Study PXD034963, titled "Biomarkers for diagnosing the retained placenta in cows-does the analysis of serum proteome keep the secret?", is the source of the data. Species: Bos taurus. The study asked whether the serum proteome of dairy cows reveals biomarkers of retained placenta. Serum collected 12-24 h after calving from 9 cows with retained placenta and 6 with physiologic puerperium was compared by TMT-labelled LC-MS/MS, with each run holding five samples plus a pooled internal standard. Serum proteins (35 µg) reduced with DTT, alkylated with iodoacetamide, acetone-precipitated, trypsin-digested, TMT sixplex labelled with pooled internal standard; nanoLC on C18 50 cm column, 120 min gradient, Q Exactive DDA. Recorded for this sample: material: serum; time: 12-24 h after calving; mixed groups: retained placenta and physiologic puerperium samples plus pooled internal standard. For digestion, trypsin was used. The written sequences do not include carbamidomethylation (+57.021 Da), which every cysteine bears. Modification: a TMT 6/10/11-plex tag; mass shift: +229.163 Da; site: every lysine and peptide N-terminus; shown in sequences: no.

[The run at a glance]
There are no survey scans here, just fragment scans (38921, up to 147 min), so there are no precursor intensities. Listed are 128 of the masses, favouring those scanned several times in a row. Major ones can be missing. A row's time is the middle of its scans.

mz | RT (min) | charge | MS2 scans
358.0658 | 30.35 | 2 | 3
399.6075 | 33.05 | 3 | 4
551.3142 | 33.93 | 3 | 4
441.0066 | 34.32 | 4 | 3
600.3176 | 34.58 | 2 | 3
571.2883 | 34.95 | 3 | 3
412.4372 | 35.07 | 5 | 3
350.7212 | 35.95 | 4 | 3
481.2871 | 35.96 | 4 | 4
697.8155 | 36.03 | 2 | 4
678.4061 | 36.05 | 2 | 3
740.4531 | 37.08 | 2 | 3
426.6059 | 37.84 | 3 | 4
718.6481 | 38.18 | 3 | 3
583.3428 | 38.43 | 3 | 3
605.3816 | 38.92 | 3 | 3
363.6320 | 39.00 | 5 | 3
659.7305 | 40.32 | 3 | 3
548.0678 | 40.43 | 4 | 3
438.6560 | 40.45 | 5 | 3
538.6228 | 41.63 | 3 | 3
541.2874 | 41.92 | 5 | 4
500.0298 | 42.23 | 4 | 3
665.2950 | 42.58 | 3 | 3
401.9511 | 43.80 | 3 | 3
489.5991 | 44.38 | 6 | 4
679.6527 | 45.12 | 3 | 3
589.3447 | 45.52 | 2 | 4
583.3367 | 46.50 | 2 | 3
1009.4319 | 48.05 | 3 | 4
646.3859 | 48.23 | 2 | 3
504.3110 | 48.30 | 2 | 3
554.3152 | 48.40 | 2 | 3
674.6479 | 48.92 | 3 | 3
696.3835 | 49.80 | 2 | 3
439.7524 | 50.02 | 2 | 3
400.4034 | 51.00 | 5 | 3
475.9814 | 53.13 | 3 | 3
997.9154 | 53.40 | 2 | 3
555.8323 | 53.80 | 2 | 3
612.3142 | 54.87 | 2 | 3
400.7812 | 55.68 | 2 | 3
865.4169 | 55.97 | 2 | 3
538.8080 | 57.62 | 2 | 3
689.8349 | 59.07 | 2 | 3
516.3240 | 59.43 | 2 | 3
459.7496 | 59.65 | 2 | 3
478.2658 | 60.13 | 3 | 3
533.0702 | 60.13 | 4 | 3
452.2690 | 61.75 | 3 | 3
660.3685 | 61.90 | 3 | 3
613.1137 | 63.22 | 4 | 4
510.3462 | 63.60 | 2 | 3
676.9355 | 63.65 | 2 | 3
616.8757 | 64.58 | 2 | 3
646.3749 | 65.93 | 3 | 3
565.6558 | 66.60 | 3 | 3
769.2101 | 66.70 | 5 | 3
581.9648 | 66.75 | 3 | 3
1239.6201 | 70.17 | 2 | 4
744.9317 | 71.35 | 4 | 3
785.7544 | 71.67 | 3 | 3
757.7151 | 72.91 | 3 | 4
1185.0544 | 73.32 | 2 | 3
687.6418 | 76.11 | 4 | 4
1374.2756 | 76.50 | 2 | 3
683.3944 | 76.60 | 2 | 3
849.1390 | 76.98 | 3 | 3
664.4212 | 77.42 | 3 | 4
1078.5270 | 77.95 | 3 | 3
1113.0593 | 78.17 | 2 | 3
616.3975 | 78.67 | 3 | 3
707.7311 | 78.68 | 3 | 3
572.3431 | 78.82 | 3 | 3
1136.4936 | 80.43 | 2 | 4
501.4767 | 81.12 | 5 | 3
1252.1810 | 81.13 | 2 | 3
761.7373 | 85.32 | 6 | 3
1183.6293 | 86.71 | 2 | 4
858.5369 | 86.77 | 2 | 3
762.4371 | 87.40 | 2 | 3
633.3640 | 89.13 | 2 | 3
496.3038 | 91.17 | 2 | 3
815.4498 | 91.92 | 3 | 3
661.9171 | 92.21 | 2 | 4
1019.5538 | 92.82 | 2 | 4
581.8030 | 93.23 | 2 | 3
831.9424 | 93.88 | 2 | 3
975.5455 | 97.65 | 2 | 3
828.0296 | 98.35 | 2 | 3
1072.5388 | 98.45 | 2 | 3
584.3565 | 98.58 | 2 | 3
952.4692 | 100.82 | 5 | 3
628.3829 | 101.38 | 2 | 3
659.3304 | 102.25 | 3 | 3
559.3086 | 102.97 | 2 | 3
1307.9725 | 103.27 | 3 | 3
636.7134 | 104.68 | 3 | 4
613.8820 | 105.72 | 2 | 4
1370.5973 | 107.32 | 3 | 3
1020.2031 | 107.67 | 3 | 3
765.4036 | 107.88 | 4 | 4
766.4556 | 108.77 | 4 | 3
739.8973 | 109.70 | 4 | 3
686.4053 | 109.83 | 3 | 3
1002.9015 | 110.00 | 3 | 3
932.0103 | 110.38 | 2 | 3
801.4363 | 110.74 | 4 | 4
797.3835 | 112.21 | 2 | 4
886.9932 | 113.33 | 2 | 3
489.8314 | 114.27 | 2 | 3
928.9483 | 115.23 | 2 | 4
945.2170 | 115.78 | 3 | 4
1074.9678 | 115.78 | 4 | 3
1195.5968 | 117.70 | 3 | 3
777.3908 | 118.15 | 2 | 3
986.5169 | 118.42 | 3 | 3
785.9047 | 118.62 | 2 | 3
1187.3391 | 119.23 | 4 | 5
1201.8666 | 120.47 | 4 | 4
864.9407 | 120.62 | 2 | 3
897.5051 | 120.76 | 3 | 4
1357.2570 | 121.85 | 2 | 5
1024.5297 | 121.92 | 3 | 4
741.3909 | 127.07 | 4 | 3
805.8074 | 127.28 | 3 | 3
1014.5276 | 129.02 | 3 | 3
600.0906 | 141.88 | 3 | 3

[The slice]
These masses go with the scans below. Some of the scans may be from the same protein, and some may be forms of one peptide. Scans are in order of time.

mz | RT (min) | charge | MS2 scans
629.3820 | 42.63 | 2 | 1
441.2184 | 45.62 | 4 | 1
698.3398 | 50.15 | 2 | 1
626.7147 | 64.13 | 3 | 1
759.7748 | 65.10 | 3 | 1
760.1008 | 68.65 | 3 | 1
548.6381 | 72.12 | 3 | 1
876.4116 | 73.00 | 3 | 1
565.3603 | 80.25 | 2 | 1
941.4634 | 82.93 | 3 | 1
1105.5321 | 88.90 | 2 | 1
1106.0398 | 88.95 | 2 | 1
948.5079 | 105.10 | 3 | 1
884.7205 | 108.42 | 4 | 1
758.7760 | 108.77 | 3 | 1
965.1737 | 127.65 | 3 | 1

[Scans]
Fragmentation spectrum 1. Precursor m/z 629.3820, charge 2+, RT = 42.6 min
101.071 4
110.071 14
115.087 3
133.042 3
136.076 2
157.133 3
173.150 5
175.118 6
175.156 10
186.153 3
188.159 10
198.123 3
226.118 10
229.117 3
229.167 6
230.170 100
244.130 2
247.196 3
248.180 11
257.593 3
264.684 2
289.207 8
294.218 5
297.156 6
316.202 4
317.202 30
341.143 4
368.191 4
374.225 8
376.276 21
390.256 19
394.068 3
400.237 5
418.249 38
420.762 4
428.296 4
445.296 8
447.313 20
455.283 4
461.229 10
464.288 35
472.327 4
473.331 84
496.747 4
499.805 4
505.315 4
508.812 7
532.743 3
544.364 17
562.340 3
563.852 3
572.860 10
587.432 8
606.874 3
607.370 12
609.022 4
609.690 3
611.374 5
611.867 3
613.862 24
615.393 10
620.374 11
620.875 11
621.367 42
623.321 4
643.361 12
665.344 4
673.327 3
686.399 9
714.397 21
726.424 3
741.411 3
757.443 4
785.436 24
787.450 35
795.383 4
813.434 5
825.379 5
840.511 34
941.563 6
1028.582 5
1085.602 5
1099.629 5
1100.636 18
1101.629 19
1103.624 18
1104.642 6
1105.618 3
Peptide candidates:
- STPQAAPK, 99%
Protein: Carboxypeptidase N catalytic chain (CPN1, Q2KJ83)
Peak identities: Imm-Q (101.071), whole tag (230.170), a1 (289.207), PQA internal (297.156), b1 (317.202), PQAA internal (368.191), y1 (376.276), a2 (390.256), b2-H2O (400.237), b2 (418.249), y6^2 (420.762), y2 (473.331), y3 (544.364), y4 (615.393), precursor-H2O^2 (620.374), precursor-NH3^2 (620.875), b4 (643.361), a5 (686.399), b5 (714.397), y5-NH3 (726.424), a6 (757.443), b6 (785.436), y6 (840.511), y7 (941.563)

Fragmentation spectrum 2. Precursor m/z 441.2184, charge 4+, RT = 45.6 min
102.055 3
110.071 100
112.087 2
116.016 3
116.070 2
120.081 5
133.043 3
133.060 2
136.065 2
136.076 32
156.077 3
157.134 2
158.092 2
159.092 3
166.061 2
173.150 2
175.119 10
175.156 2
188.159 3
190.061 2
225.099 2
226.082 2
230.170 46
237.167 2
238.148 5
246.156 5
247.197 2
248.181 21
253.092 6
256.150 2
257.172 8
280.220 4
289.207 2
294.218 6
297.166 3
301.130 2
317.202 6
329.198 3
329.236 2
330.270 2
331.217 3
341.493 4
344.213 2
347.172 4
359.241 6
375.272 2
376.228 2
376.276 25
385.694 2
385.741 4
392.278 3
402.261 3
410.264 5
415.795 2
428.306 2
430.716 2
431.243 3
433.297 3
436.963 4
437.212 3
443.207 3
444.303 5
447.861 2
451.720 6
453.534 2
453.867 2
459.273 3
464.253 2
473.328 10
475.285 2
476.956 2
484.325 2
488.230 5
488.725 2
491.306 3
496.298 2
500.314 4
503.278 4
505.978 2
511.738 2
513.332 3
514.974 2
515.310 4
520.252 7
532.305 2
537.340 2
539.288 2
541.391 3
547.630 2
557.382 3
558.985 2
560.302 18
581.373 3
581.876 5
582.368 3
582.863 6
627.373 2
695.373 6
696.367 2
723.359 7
Peptide candidates:
- SWGYHDCNHK, 99%
Protein: CD5 molecule like (CD5L, A6QNW7)
Peak identities: Imm-H (110.071), Imm-C(cam) (133.043), Imm-Y (136.076), Imm-W (159.092), HD-CO internal (225.099), whole tag (230.170), HD internal (253.092), y2^2 (257.172), a1 (289.207), YH internal (301.130), b1 (317.202), y6^3 (347.172), y1 (376.276), y4-NH3^2 (385.694), b5^2 (430.716), precursor-NH3^4 (436.963), precursor-NH3^4+i (437.212), y5-NH3^2 (443.207), y5^2 (451.720), a2 (475.285), b6^2 (488.230), b2 (503.278), y6-NH3^2 (511.738), y2 (513.332), y6^2 (520.252), a3 (532.305), b3 (560.302), y3 (627.373), a4 (695.373), b4 (723.359)

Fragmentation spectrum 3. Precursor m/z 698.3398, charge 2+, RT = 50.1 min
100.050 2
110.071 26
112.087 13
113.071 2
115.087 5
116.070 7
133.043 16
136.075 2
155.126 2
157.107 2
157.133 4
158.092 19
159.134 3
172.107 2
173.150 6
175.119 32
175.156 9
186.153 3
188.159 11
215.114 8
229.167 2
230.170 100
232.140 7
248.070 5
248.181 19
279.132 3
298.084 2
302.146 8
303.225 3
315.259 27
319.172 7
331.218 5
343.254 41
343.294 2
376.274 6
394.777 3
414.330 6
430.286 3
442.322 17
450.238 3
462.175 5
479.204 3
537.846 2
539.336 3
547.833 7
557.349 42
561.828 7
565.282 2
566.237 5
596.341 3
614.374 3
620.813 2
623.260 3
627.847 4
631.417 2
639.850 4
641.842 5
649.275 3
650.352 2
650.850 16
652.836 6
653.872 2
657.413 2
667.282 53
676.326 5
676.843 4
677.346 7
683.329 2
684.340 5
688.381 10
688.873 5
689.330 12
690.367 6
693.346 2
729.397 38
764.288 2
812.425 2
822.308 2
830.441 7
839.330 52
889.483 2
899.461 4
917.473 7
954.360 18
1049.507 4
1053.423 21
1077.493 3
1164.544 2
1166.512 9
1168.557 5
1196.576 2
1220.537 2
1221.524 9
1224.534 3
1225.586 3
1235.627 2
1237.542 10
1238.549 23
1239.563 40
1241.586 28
Peptide candidates:
- LVN(deam)GDTSCSGR, 99%
Protein: CD5 molecule like (CD5L, A6QNW7)
Peak identities: Imm-R-NH3 (112.087), Imm-C(cam) (133.043), y1-H2O (157.107), y1-NH3 (158.092), y1 (175.119), y2-NH3 (215.114), whole tag (230.170), y2 (232.140), SC internal (248.070), y3-NH3 (302.146), a1 (315.259), y3 (319.172), b1 (343.254), a2 (414.330), b2 (442.322), y4-NH3 (462.175), y4 (479.204), b3-H2O (539.336), b3 (557.349), y5 (566.237), b4 (614.374), y6-H2O (649.275), y6 (667.282), precursor-H2O^2 (689.330), b5 (729.397), y8-NH3 (822.308), b6 (830.441), y8 (839.330), a7 (889.483), b7-H2O (899.461), b7 (917.473), y9 (954.360), y10 (1053.423), b9 (1164.544)

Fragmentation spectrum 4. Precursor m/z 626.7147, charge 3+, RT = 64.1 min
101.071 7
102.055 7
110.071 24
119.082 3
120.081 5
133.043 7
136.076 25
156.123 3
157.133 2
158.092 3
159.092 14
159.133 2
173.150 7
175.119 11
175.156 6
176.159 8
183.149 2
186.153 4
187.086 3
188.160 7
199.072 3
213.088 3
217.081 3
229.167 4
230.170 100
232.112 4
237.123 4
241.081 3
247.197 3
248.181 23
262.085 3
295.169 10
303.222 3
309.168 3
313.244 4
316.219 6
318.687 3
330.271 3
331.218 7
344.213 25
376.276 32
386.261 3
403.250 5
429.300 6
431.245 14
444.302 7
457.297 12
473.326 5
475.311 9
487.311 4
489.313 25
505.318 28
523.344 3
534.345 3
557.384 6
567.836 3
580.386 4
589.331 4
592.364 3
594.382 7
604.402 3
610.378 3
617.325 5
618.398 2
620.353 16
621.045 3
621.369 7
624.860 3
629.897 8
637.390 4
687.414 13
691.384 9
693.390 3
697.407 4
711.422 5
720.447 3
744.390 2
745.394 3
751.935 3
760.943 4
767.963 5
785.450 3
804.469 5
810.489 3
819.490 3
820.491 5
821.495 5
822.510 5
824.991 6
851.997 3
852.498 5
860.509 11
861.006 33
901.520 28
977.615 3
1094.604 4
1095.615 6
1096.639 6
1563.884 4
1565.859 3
Peptide candidates:
- NLYKPLADEK, 99%
Protein: CD5 molecule like (CD5L, A6QNW7)
Peak identities: Imm-E (102.055), Imm-Y (136.076), whole tag (230.170), a1 (316.219), b1 (344.213), y1 (376.276), a2 (429.300), b2 (457.297), y2-H2O (487.311), b4^2 (489.313), y2 (505.318), a3 (592.364), b6^2 (594.382), precursor-NH3^3 (621.045), b7^2 (629.897), b8^2 (687.414), y4 (691.384), y8^2 (711.422), b9^2 (751.935), y9^2 (767.963), y5 (804.469), y6 (901.520), b4 (977.615)

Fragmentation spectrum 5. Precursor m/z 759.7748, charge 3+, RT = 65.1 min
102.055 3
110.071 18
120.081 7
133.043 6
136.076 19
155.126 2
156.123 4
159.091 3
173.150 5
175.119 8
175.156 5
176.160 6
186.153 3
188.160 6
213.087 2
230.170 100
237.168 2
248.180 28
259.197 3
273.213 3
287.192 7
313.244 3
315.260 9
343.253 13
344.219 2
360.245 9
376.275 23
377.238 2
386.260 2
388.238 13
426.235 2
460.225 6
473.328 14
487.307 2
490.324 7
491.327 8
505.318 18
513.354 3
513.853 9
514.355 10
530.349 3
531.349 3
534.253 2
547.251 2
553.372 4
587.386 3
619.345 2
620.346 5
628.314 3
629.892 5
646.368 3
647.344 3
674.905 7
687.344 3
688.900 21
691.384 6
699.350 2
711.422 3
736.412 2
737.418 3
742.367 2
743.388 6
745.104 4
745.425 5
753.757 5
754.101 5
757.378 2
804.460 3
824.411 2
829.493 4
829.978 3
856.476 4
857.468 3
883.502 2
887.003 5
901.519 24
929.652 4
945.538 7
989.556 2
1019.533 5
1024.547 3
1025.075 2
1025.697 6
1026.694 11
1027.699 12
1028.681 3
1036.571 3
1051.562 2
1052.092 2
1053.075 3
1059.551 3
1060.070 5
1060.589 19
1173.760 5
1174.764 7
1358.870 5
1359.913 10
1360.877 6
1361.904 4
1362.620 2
Relative to scan 4, this peptide measures about 399.18 Da heavier. Recurring here: that scan's y1, y2, y4, y5, y6 and y8^2. Shifted by that mass, divided by the ion's charge: scan 4's b1 to 743.388 (b6 here), b2 to 856.476 (b7 here), b4^2 to 688.900 (b9^2 here), b7^2 to 829.493 (b12^2 here), b8^2 to 887.003 (b13^2 here).
Peptide candidates:
- GTPSGNLYKPLADEK, 99%
Protein: CD5 molecule like (CD5L, A6QNW7)
Peak identities: Imm-E (102.055), Imm-Y (136.076), whole tag (230.170), a1 (259.197), b1 (287.192), a2 (360.245), y1 (376.275), b2 (388.238), y2-H2O (487.307), y2 (505.318), y3 (620.346), y7^2 (629.892), b9^2 (688.900), y4 (691.384), y8^2 (711.422), b10^2 (737.418), b6 (743.388), precursor-NH3^3 (754.101), y5 (804.460), b12^2 (829.493), b7 (856.476), y6-H2O (883.502), b13^2 (887.003), y6 (901.519), y13^2 (945.538), b8 (1019.533)

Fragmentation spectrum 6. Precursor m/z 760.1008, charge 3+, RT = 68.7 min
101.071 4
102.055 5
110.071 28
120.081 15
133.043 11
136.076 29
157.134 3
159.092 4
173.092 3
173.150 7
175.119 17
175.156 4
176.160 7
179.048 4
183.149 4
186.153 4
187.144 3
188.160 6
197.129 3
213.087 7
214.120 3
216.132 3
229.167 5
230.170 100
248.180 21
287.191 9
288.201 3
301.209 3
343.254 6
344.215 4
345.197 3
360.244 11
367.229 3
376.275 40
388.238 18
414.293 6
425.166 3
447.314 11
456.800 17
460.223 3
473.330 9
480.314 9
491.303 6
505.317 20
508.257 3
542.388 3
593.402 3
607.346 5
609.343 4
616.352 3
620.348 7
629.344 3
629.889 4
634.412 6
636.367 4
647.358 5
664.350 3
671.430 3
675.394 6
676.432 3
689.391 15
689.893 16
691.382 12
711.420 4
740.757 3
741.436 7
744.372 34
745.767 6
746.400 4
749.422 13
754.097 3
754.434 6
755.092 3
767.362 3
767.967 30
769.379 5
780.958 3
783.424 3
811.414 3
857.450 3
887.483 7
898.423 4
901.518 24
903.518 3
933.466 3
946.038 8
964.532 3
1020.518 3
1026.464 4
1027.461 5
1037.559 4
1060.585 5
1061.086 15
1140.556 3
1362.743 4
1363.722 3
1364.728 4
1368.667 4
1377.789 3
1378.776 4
Compared with scan 5, the neutral mass is about 0.98 Da heavier. Recurring here: scan 5's b2, y1, y2, y3, y4, y6, y7^2 and y8^2. Moved by the same mass, divided by the ion's charge: scan 5's b6 to 744.372, b7 to 857.450, b8 to 1020.518, b9^2 to 689.391, b13^2 to 887.483.
Peptide candidates:
- GTPSGN(deam)LYKPLADEK, 99%
Protein: CD5 molecule like (CD5L, A6QNW7)
Peak identities: Imm-E (102.055), Imm-Y (136.076), whole tag (230.170), b1 (287.191), a2 (360.244), y1 (376.275), b2 (388.238), y2 (505.317), y3 (620.348), b5 (629.344), y7^2 (629.889), LYK internal (634.412), b9^2 (689.391), b9^2+i (689.893), y4 (691.382), y8^2 (711.420), b6 (744.372), precursor-H2O^3 (754.097), precursor-H2O^3+i (754.434), y9^2 (767.967), b7 (857.450), b13^2 (887.483), y6 (901.518), y13^2 (946.038), b8 (1020.518)

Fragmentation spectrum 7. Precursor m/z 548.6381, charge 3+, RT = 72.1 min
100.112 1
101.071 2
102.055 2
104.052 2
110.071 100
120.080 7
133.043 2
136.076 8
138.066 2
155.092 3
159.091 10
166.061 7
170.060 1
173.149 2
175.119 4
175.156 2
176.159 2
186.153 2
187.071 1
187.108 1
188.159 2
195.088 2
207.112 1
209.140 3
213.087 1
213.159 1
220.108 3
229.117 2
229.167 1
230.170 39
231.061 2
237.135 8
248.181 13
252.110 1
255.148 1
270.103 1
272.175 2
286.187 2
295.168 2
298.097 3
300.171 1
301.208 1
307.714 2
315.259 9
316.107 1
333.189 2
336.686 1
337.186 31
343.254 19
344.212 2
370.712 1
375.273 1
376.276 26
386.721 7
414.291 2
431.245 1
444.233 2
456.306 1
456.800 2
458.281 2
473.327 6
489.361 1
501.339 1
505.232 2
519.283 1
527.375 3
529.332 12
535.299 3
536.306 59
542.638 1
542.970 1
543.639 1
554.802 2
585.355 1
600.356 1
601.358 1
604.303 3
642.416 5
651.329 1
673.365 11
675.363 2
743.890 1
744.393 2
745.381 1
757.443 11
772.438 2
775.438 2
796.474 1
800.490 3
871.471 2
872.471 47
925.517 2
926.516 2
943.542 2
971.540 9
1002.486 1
Peptide candidates:
- IWLDDVHCK, 99%
Protein: CD5 molecule like (CD5L, A6QNW7)
Peak identities: Imm-H (110.071), Imm-C(cam) (133.043), Imm-W (159.091), VH-CO internal (209.140), LD internal (229.117), whole tag (230.170), DD internal (231.061), VH internal (237.135), HC-CO internal (270.103), WL-CO internal (272.175), HC internal (298.097), WL internal (300.171), a1 (315.259), y3^2 (337.186), b1 (343.254), y1 (376.276), y4^2 (386.721), y5^2 (444.233), a2 (501.339), y2-NH3 (519.283), b2 (529.332), y2 (536.306), precursor-H2O^3 (542.638), precursor-H2O^3+i (542.970), b7^2 (554.802), b3 (642.416), y8^2 (651.329), y3 (673.365), b4 (757.443), y4 (772.438), b5 (872.471), a6 (943.542), b6 (971.540), y6 (1002.486)

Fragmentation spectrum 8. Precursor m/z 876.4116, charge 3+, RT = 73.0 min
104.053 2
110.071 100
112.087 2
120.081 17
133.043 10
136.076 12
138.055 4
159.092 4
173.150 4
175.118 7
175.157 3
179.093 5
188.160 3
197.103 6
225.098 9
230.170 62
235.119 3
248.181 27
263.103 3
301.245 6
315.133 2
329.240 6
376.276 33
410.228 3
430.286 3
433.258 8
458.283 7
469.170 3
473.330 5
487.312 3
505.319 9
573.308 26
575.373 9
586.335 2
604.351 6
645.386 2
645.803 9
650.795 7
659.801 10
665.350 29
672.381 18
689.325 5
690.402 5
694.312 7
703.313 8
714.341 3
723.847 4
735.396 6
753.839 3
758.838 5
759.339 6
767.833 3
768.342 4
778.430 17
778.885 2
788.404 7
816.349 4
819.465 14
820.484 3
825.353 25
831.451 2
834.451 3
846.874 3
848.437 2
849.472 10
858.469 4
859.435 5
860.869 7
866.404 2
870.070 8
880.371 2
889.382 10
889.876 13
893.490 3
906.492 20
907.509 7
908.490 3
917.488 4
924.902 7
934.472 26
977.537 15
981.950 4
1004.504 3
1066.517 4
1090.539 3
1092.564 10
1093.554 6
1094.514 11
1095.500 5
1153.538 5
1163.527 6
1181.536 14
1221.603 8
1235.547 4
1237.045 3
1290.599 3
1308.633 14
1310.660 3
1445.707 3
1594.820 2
Peptide candidates:
- VEDVFDCSHSEDAGAICEK at M+1, 99%
Protein: CD5 molecule like (CD5L, A6QNW7)
Peak identities: Imm-H (110.071), Imm-F (120.081), Imm-C(cam) (133.043), SH-CO internal (197.103), SH internal (225.098), whole tag (230.170), FD internal (263.103), a1 (301.245), DAGA internal (315.133), b1 (329.240), y1 (376.276), a2 (430.286), b2 (458.283), HSED internal (469.170), y2-H2O (487.312), y2 (505.319), b3 (573.308), b9-H2O^2 (650.795), b9^2 (659.801), y3 (665.350), b4 (672.381), b10-H2O^2 (694.312), b10^2 (703.313), y11-H2O^2 (714.341), b11-H2O^2 (758.838), b11-H2O^2+i (759.339), b11^2 (767.833), y4 (778.430), b12-H2O^2 (816.349), b12^2 (825.353), y5-H2O (831.451), y13^2 (846.874), y5 (849.472), b13^2 (860.869), precursor-H2O^3 (870.070), b14-H2O^2 (880.371), b14^2 (889.382), b14^2+i (889.876), y6 (906.492), b15^2 (924.902), b6 (934.472), y7 (977.537), y8 (1092.564), b7 (1094.514), a8 (1153.538), b8-H2O (1163.527), b8 (1181.536), y9 (1221.603), y10 (1308.633), y11 (1445.707)

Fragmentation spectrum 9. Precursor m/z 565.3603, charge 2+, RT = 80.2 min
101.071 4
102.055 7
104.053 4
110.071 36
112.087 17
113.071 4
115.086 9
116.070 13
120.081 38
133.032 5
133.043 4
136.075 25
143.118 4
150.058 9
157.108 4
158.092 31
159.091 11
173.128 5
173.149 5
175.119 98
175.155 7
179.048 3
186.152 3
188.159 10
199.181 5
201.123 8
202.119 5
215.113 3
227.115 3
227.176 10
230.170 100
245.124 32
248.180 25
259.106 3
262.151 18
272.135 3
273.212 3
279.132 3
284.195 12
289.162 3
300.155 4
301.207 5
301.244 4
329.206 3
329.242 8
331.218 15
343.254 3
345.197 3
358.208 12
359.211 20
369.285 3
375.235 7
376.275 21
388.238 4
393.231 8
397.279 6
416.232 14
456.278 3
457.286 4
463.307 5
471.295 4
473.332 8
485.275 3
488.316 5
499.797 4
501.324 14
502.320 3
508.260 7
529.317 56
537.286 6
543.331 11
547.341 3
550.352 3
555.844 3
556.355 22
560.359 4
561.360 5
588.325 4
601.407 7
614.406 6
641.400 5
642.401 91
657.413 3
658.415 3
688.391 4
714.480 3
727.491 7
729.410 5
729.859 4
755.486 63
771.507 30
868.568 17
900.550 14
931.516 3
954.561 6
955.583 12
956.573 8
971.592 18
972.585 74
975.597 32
Peptide candidates:
- EGLLLLSR, 90%
Protein: Inter-alpha-trypsin inhibitor heavy chain H4 (ITIH4, Q3T052)
Peak identities: Imm-E (102.055), Imm-R-NH3 (112.087), y1-H2O (157.108), y1-NH3 (158.092), LS-CO internal (173.128), y1 (175.119), LL-CO internal (199.181), LS internal (201.123), LL internal (227.176), whole tag (230.170), y2-NH3 (245.124), y2 (262.151), GLL internal (284.195), y5^2 (301.207), a1 (331.218), y3-NH3 (358.208), b1 (359.211), y3 (375.235), a2 (388.238), GLLL internal (397.279), b2 (416.232), y4-NH3 (471.295), y4 (488.316), a3 (501.324), b3 (529.317), precursor-H2O^2 (556.355), y5 (601.407), a4 (614.406), b4 (642.401), y6 (714.480), a5 (727.491), b5 (755.486), y7 (771.507), b6 (868.568)

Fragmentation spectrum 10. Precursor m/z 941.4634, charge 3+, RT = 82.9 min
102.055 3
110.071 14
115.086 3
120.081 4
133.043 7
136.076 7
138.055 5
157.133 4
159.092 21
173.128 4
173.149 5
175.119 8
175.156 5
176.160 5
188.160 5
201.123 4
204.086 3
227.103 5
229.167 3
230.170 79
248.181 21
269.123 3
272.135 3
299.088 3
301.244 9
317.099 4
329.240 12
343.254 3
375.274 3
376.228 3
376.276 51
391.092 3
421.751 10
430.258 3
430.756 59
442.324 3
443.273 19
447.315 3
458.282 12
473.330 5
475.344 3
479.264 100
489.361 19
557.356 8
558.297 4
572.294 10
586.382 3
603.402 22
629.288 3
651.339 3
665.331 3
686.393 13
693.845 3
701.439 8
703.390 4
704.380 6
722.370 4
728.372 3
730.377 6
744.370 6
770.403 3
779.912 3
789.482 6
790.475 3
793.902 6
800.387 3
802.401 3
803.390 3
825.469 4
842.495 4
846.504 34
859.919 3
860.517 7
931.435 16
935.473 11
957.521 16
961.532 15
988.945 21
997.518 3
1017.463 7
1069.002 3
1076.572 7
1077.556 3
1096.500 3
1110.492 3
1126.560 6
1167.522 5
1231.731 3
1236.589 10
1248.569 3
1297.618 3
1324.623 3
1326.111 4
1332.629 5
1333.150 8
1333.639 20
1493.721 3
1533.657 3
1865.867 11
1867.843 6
Peptide candidates:
- VEVERN(deam)GEWGTVCDDGWNLK, 99%
Protein: CD5 molecule like (CD5L, A6QNW7)
Peak identities: Imm-E (102.055), Imm-C(cam) (133.043), Imm-W (159.092), TV-CO internal (173.128), TV internal (201.123), whole tag (230.170), RN(deam) internal (272.135), a1 (301.244), b1 (329.240), y1 (376.276), CDD internal (391.092), b5^2 (421.751), b2 (458.282), b6^2 (479.264), y2 (489.361), b8^2 (572.294), y3-NH3 (586.382), y3 (603.402), b9^2 (665.331), b4 (686.393), b10^2 (693.845), b11^2 (744.370), y4 (789.482), b12^2 (793.902), b5-NH3 (825.469), b5 (842.495), y5 (846.504), b14^2 (931.435), b6 (957.521), y6 (961.532), b15^2 (988.945), b7-NH3 (997.518), b16^2 (1017.463), y16^2 (1069.002), b17^2 (1110.492), b8-NH3 (1126.560), b18^2 (1167.522), y8 (1236.589), y11 (1493.721), y14 (1865.867)

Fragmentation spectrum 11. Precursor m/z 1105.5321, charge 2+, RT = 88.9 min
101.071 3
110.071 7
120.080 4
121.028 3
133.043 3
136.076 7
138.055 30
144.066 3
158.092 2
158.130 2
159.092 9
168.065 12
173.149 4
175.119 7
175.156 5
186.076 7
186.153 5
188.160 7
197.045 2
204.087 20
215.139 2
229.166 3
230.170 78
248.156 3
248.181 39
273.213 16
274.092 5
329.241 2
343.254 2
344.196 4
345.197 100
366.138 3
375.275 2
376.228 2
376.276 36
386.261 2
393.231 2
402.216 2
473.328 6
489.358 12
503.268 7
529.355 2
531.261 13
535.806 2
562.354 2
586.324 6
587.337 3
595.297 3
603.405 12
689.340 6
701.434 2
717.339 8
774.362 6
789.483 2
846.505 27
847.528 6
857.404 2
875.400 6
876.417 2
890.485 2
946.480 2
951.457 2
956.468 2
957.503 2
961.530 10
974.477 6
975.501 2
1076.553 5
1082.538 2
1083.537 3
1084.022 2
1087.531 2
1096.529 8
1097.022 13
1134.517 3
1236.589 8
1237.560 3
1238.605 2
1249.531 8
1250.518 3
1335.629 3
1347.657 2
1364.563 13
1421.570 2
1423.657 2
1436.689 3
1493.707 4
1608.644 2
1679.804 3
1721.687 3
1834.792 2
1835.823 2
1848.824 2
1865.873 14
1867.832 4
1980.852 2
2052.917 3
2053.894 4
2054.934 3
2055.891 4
Compared with scan 10, the neutral mass is about 612.32 Da lighter. The peaks in common include that scan's y2, y3, y4, y5, y6, y8, y11 and y14. Shifted by that mass: scan 10's b6 to 345.197 (b1 here).
Peptide candidates:
- N(deam)GEWGTVCDDGWNLK, 99%
Protein: CD5 molecule like (CD5L, A6QNW7)
Peak identities: Imm-C(cam) (133.043), Imm-W (159.092), whole tag (230.170), b1 (345.197), y1 (376.276), b2 (402.216), y2 (489.358), a3 (503.268), b3 (531.261), y3 (603.405), a4 (689.340), b4 (717.339), b5 (774.362), y4 (789.483), y5 (846.505), b6-H2O (857.404), b6 (875.400), a7 (946.480), b7-H2O (956.468), y6 (961.530), b7 (974.477), y7 (1076.553), precursor-H2O^2 (1096.529), precursor-NH3^2 (1097.022), b8 (1134.517), y8 (1236.589), b9 (1249.531), b10 (1364.563), b11 (1421.570), y10 (1436.689), y11 (1493.707), y12 (1679.804), b13 (1721.687), b14 (1834.792), y14-NH3 (1848.824), y14 (1865.873)

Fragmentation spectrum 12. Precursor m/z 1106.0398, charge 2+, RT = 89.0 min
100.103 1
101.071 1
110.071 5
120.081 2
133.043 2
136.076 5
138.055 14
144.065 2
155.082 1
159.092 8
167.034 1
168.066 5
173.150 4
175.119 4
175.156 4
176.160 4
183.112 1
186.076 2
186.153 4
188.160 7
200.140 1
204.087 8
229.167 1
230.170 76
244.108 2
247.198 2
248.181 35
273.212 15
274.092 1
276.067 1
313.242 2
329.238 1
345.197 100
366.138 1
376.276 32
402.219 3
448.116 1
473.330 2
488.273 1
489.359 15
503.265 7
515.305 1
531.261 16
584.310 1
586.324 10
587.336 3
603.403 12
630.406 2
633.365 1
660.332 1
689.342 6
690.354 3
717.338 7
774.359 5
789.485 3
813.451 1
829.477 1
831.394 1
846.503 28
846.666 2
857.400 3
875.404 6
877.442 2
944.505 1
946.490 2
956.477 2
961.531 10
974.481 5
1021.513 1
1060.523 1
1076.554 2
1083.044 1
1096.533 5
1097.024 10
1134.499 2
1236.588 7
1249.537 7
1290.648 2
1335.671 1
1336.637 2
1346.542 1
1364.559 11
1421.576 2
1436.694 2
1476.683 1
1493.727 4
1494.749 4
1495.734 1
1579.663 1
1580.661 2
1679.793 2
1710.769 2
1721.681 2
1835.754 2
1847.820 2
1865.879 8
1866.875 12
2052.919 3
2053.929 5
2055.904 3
Peptide candidates:
- N(deam)GEWGTVCDDGWNLK at M+1, 90%
Protein: CD5 molecule like (CD5L, A6QNW7)
Peak identities: Imm-C(cam) (133.043), Imm-W (159.092), whole tag (230.170), WG internal (244.108), CD internal (276.067), b1 (345.197), y1 (376.276), b2 (402.219), CDDG internal (448.116), y2 (489.359), a3 (503.265), b3 (531.261), y3 (603.403), a4 (689.342), b4 (717.338), b5 (774.359), y4 (789.485), y5-NH3 (829.477), y12-H2O^2 (831.394), y5 (846.503), b6-H2O (857.400), b6 (875.404), y6-NH3 (944.505), b7-H2O (956.477), y6 (961.531), b7 (974.481), y7 (1076.554), precursor-H2O^2 (1096.533), precursor-NH3^2 (1097.024), b8 (1134.499), y8 (1236.588), b9 (1249.537), y9 (1335.671), b10-H2O (1346.542), b10 (1364.559), b11 (1421.576), y10 (1436.694), y11-NH3 (1476.683), y11 (1493.727), y12 (1679.793), b13 (1721.681), y14 (1865.879), y14+i (1866.875)

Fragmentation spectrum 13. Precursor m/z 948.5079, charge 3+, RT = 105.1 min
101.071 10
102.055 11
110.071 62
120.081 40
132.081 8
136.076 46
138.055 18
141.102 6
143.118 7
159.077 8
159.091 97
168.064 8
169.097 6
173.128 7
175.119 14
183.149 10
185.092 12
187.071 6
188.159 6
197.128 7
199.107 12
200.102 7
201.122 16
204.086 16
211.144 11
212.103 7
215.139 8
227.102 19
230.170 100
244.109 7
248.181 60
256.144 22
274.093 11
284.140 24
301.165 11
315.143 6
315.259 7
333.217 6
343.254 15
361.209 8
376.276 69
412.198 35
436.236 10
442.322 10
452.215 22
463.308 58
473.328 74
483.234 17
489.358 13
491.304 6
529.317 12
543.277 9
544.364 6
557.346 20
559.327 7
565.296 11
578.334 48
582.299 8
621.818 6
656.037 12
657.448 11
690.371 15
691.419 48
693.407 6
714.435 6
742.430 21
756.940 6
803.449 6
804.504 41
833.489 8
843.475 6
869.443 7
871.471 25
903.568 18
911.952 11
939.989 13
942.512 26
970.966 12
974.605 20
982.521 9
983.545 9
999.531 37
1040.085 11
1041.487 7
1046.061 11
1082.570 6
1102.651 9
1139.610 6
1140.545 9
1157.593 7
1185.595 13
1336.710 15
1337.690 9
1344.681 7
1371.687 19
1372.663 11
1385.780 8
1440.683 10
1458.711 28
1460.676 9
Peptide candidates:
- IVDGQEAGWGESPWQAVLLDSK, 99%
Protein: Vitamin K-dependent protein C (PROC, P00745)
Peak identities: Imm-Q (101.071), Imm-E (102.055), Imm-W (159.091), whole tag (230.170), AGW internal (315.143), a1 (315.259), b1 (343.254), y1 (376.276), PWQ internal (412.198), b2 (442.322), y2 (463.308), PWQA internal (483.234), b3 (557.346), y3 (578.334), y4 (691.419), y10^2 (693.407), a5 (714.435), b5 (742.430), y5 (804.504), a6 (843.475), b6 (871.471), y6 (903.568), b7 (942.512), y7 (974.605), b8 (999.531), y8 (1102.651), b9 (1185.595), b11 (1371.687), y10 (1385.780), b12-H2O (1440.683), b12 (1458.711)

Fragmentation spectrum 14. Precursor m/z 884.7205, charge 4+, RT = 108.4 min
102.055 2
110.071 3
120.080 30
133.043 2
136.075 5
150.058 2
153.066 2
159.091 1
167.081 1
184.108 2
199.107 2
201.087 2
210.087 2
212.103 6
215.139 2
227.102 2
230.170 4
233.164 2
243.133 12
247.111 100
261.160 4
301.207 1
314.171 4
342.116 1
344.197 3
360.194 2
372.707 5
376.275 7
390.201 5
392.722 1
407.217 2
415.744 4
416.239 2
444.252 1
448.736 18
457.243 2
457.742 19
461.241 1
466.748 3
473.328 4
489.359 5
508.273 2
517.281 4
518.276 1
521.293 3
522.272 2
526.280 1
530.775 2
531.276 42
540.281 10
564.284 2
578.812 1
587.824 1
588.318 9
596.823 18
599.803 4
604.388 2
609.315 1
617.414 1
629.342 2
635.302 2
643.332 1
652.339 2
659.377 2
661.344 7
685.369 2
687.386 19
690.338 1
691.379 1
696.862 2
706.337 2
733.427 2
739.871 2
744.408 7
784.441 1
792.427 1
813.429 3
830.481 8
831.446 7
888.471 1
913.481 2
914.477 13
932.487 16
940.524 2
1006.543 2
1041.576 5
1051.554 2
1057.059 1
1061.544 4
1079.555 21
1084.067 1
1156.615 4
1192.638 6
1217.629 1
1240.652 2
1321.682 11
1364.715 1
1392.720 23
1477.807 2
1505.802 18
Peptide candidates:
- GPDAGHSEKRCPAVLACIPDNTQQPK at M+2, 50%
Protein: A-kinase anchoring protein 17A (AKAP17A, A0A3Q1MKH2), if the peptide is right
Peak identities: Imm-E (102.055), Imm-H (110.071), Imm-C(cam) (133.043), whole tag (230.170), y1 (376.275), y5^2 (415.744), y2 (473.328), y8^2 (578.812), b5-H2O (609.315), y5 (830.481), y15-NH3^2 (932.487), y8 (1156.615)

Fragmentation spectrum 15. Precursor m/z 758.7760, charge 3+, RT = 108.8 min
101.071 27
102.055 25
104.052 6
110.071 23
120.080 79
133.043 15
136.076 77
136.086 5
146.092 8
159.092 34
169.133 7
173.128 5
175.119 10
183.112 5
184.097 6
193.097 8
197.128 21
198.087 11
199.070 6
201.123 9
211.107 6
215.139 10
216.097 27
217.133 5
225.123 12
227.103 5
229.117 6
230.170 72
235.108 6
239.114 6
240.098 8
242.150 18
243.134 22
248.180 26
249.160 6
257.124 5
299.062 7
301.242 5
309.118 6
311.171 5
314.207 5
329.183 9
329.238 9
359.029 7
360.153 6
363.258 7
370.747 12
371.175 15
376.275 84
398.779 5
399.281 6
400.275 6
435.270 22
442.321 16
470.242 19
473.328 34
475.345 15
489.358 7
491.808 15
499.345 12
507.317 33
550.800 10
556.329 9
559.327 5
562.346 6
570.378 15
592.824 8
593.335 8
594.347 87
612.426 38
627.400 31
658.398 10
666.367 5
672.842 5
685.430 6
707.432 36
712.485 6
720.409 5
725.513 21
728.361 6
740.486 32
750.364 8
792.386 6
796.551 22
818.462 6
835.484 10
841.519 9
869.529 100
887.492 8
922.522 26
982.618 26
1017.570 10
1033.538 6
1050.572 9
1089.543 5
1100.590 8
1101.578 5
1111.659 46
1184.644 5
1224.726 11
Peptide candidates:
- VLQGLEIELQSQLSMK, 99%
Protein: Keratin, type I cytoskeletal 16 (KRT16, P08779, Homo sapiens) (or a close relative), a common contaminant
Peak identities: Imm-Q (101.071), Imm-E (102.055), Imm-M (104.052), whole tag (230.170), a1 (301.242), LQS-H2O internal (311.171), LQS internal (329.183), b1 (329.238), y1 (376.275), b2 (442.321), y2 (507.317), b3 (570.378), y3 (594.347), b4 (627.400), y4 (707.432), b5 (740.486), y5-NH3 (818.462), y5 (835.484), b6 (869.529), y6 (922.522), b7 (982.618), y7 (1050.572), b8 (1111.659), b9 (1224.726)

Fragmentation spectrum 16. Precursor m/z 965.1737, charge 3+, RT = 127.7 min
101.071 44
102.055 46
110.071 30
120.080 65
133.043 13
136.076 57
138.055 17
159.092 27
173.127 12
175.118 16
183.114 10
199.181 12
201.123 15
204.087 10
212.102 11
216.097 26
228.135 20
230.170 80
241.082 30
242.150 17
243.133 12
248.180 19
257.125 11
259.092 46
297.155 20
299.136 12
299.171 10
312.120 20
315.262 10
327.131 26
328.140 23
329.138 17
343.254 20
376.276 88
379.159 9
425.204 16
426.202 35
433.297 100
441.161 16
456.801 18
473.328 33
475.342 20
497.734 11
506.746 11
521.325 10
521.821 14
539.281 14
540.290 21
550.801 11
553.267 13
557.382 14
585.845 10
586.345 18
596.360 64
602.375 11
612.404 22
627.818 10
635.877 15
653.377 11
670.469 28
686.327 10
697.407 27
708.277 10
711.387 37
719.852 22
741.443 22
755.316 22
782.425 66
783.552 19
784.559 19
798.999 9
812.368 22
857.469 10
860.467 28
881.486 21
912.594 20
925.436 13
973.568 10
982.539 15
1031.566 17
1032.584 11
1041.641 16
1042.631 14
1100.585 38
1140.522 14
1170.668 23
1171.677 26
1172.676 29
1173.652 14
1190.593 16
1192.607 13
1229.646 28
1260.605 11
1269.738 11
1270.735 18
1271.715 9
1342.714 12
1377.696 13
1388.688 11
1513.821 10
Peptide candidates:
- YCMQLSQIQGLIGSVEEQLAQLR, 90%
Protein: Keratin, type I cytoskeletal 16 (KRT16, P08779, Homo sapiens) (or a close relative), a common contaminant
Peak identities: Imm-Q (101.071), Imm-E (102.055), Imm-C(cam) (133.043), Imm-Y (136.076), y1 (175.118), whole tag (230.170), b2 (553.267), b4 (812.368), y7 (857.469), b5 (925.436), y19-H2O^2 (1032.584), b7 (1140.522), y11 (1229.646), y12 (1342.714)

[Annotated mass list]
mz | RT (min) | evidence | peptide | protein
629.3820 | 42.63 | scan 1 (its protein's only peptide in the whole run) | STPQAAPK | CPN1 (rests on one peptide)
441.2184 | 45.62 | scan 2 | SWGYHDCNHK | CD5L
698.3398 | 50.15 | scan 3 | LVN(deam)GDTSCSGR | CD5L
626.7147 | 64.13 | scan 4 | NLYKPLADEK | CD5L
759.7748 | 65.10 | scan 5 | GTPSGNLYKPLADEK | CD5L
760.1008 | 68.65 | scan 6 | GTPSGN(deam)LYKPLADEK | CD5L
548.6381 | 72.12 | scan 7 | IWLDDVHCK | CD5L
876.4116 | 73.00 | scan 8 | VEDVFDCSHSEDAGAICEK at M+1 | CD5L
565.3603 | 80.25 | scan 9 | EGLLLLSR | ITIH4
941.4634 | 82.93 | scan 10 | VEVERN(deam)GEWGTVCDDGWNLK | CD5L
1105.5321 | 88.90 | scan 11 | N(deam)GEWGTVCDDGWNLK | CD5L
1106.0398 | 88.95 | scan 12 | N(deam)GEWGTVCDDGWNLK at M+1 | CD5L
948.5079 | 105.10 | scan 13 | IVDGQEAGWGESPWQAVLLDSK | PROC
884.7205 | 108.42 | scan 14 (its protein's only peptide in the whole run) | GPDAGHSEKRCPAVLACIPDNTQQPK at M+2 (uncertain) | AKAP17A, if the peptide is right (rests on one peptide)
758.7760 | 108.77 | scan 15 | VLQGLEIELQSQLSMK | KRT16 of Homo sapiens (or a close relative), a contaminant
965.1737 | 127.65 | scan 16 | YCMQLSQIQGLIGSVEEQLAQLR | KRT16 of Homo sapiens (or a close relative), a contaminant

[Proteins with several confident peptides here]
- Scans 2, 3, 4, 5, 6, 7, 8, 10, 11 and 12: 8 peptides of CD5 molecule like (CD5L, A6QNW7). These scans cover residues 37-56, 72-86, 109-127, 345-355, 407-415 and 428-437 of its 451 residues.
- Scans 15 and 16: 2 peptides of Keratin, type I cytoskeletal 16 (KRT16, P08779, Homo sapiens), a common contaminant. These scans cover residues 339-354 and 368-390 of its 473 residues.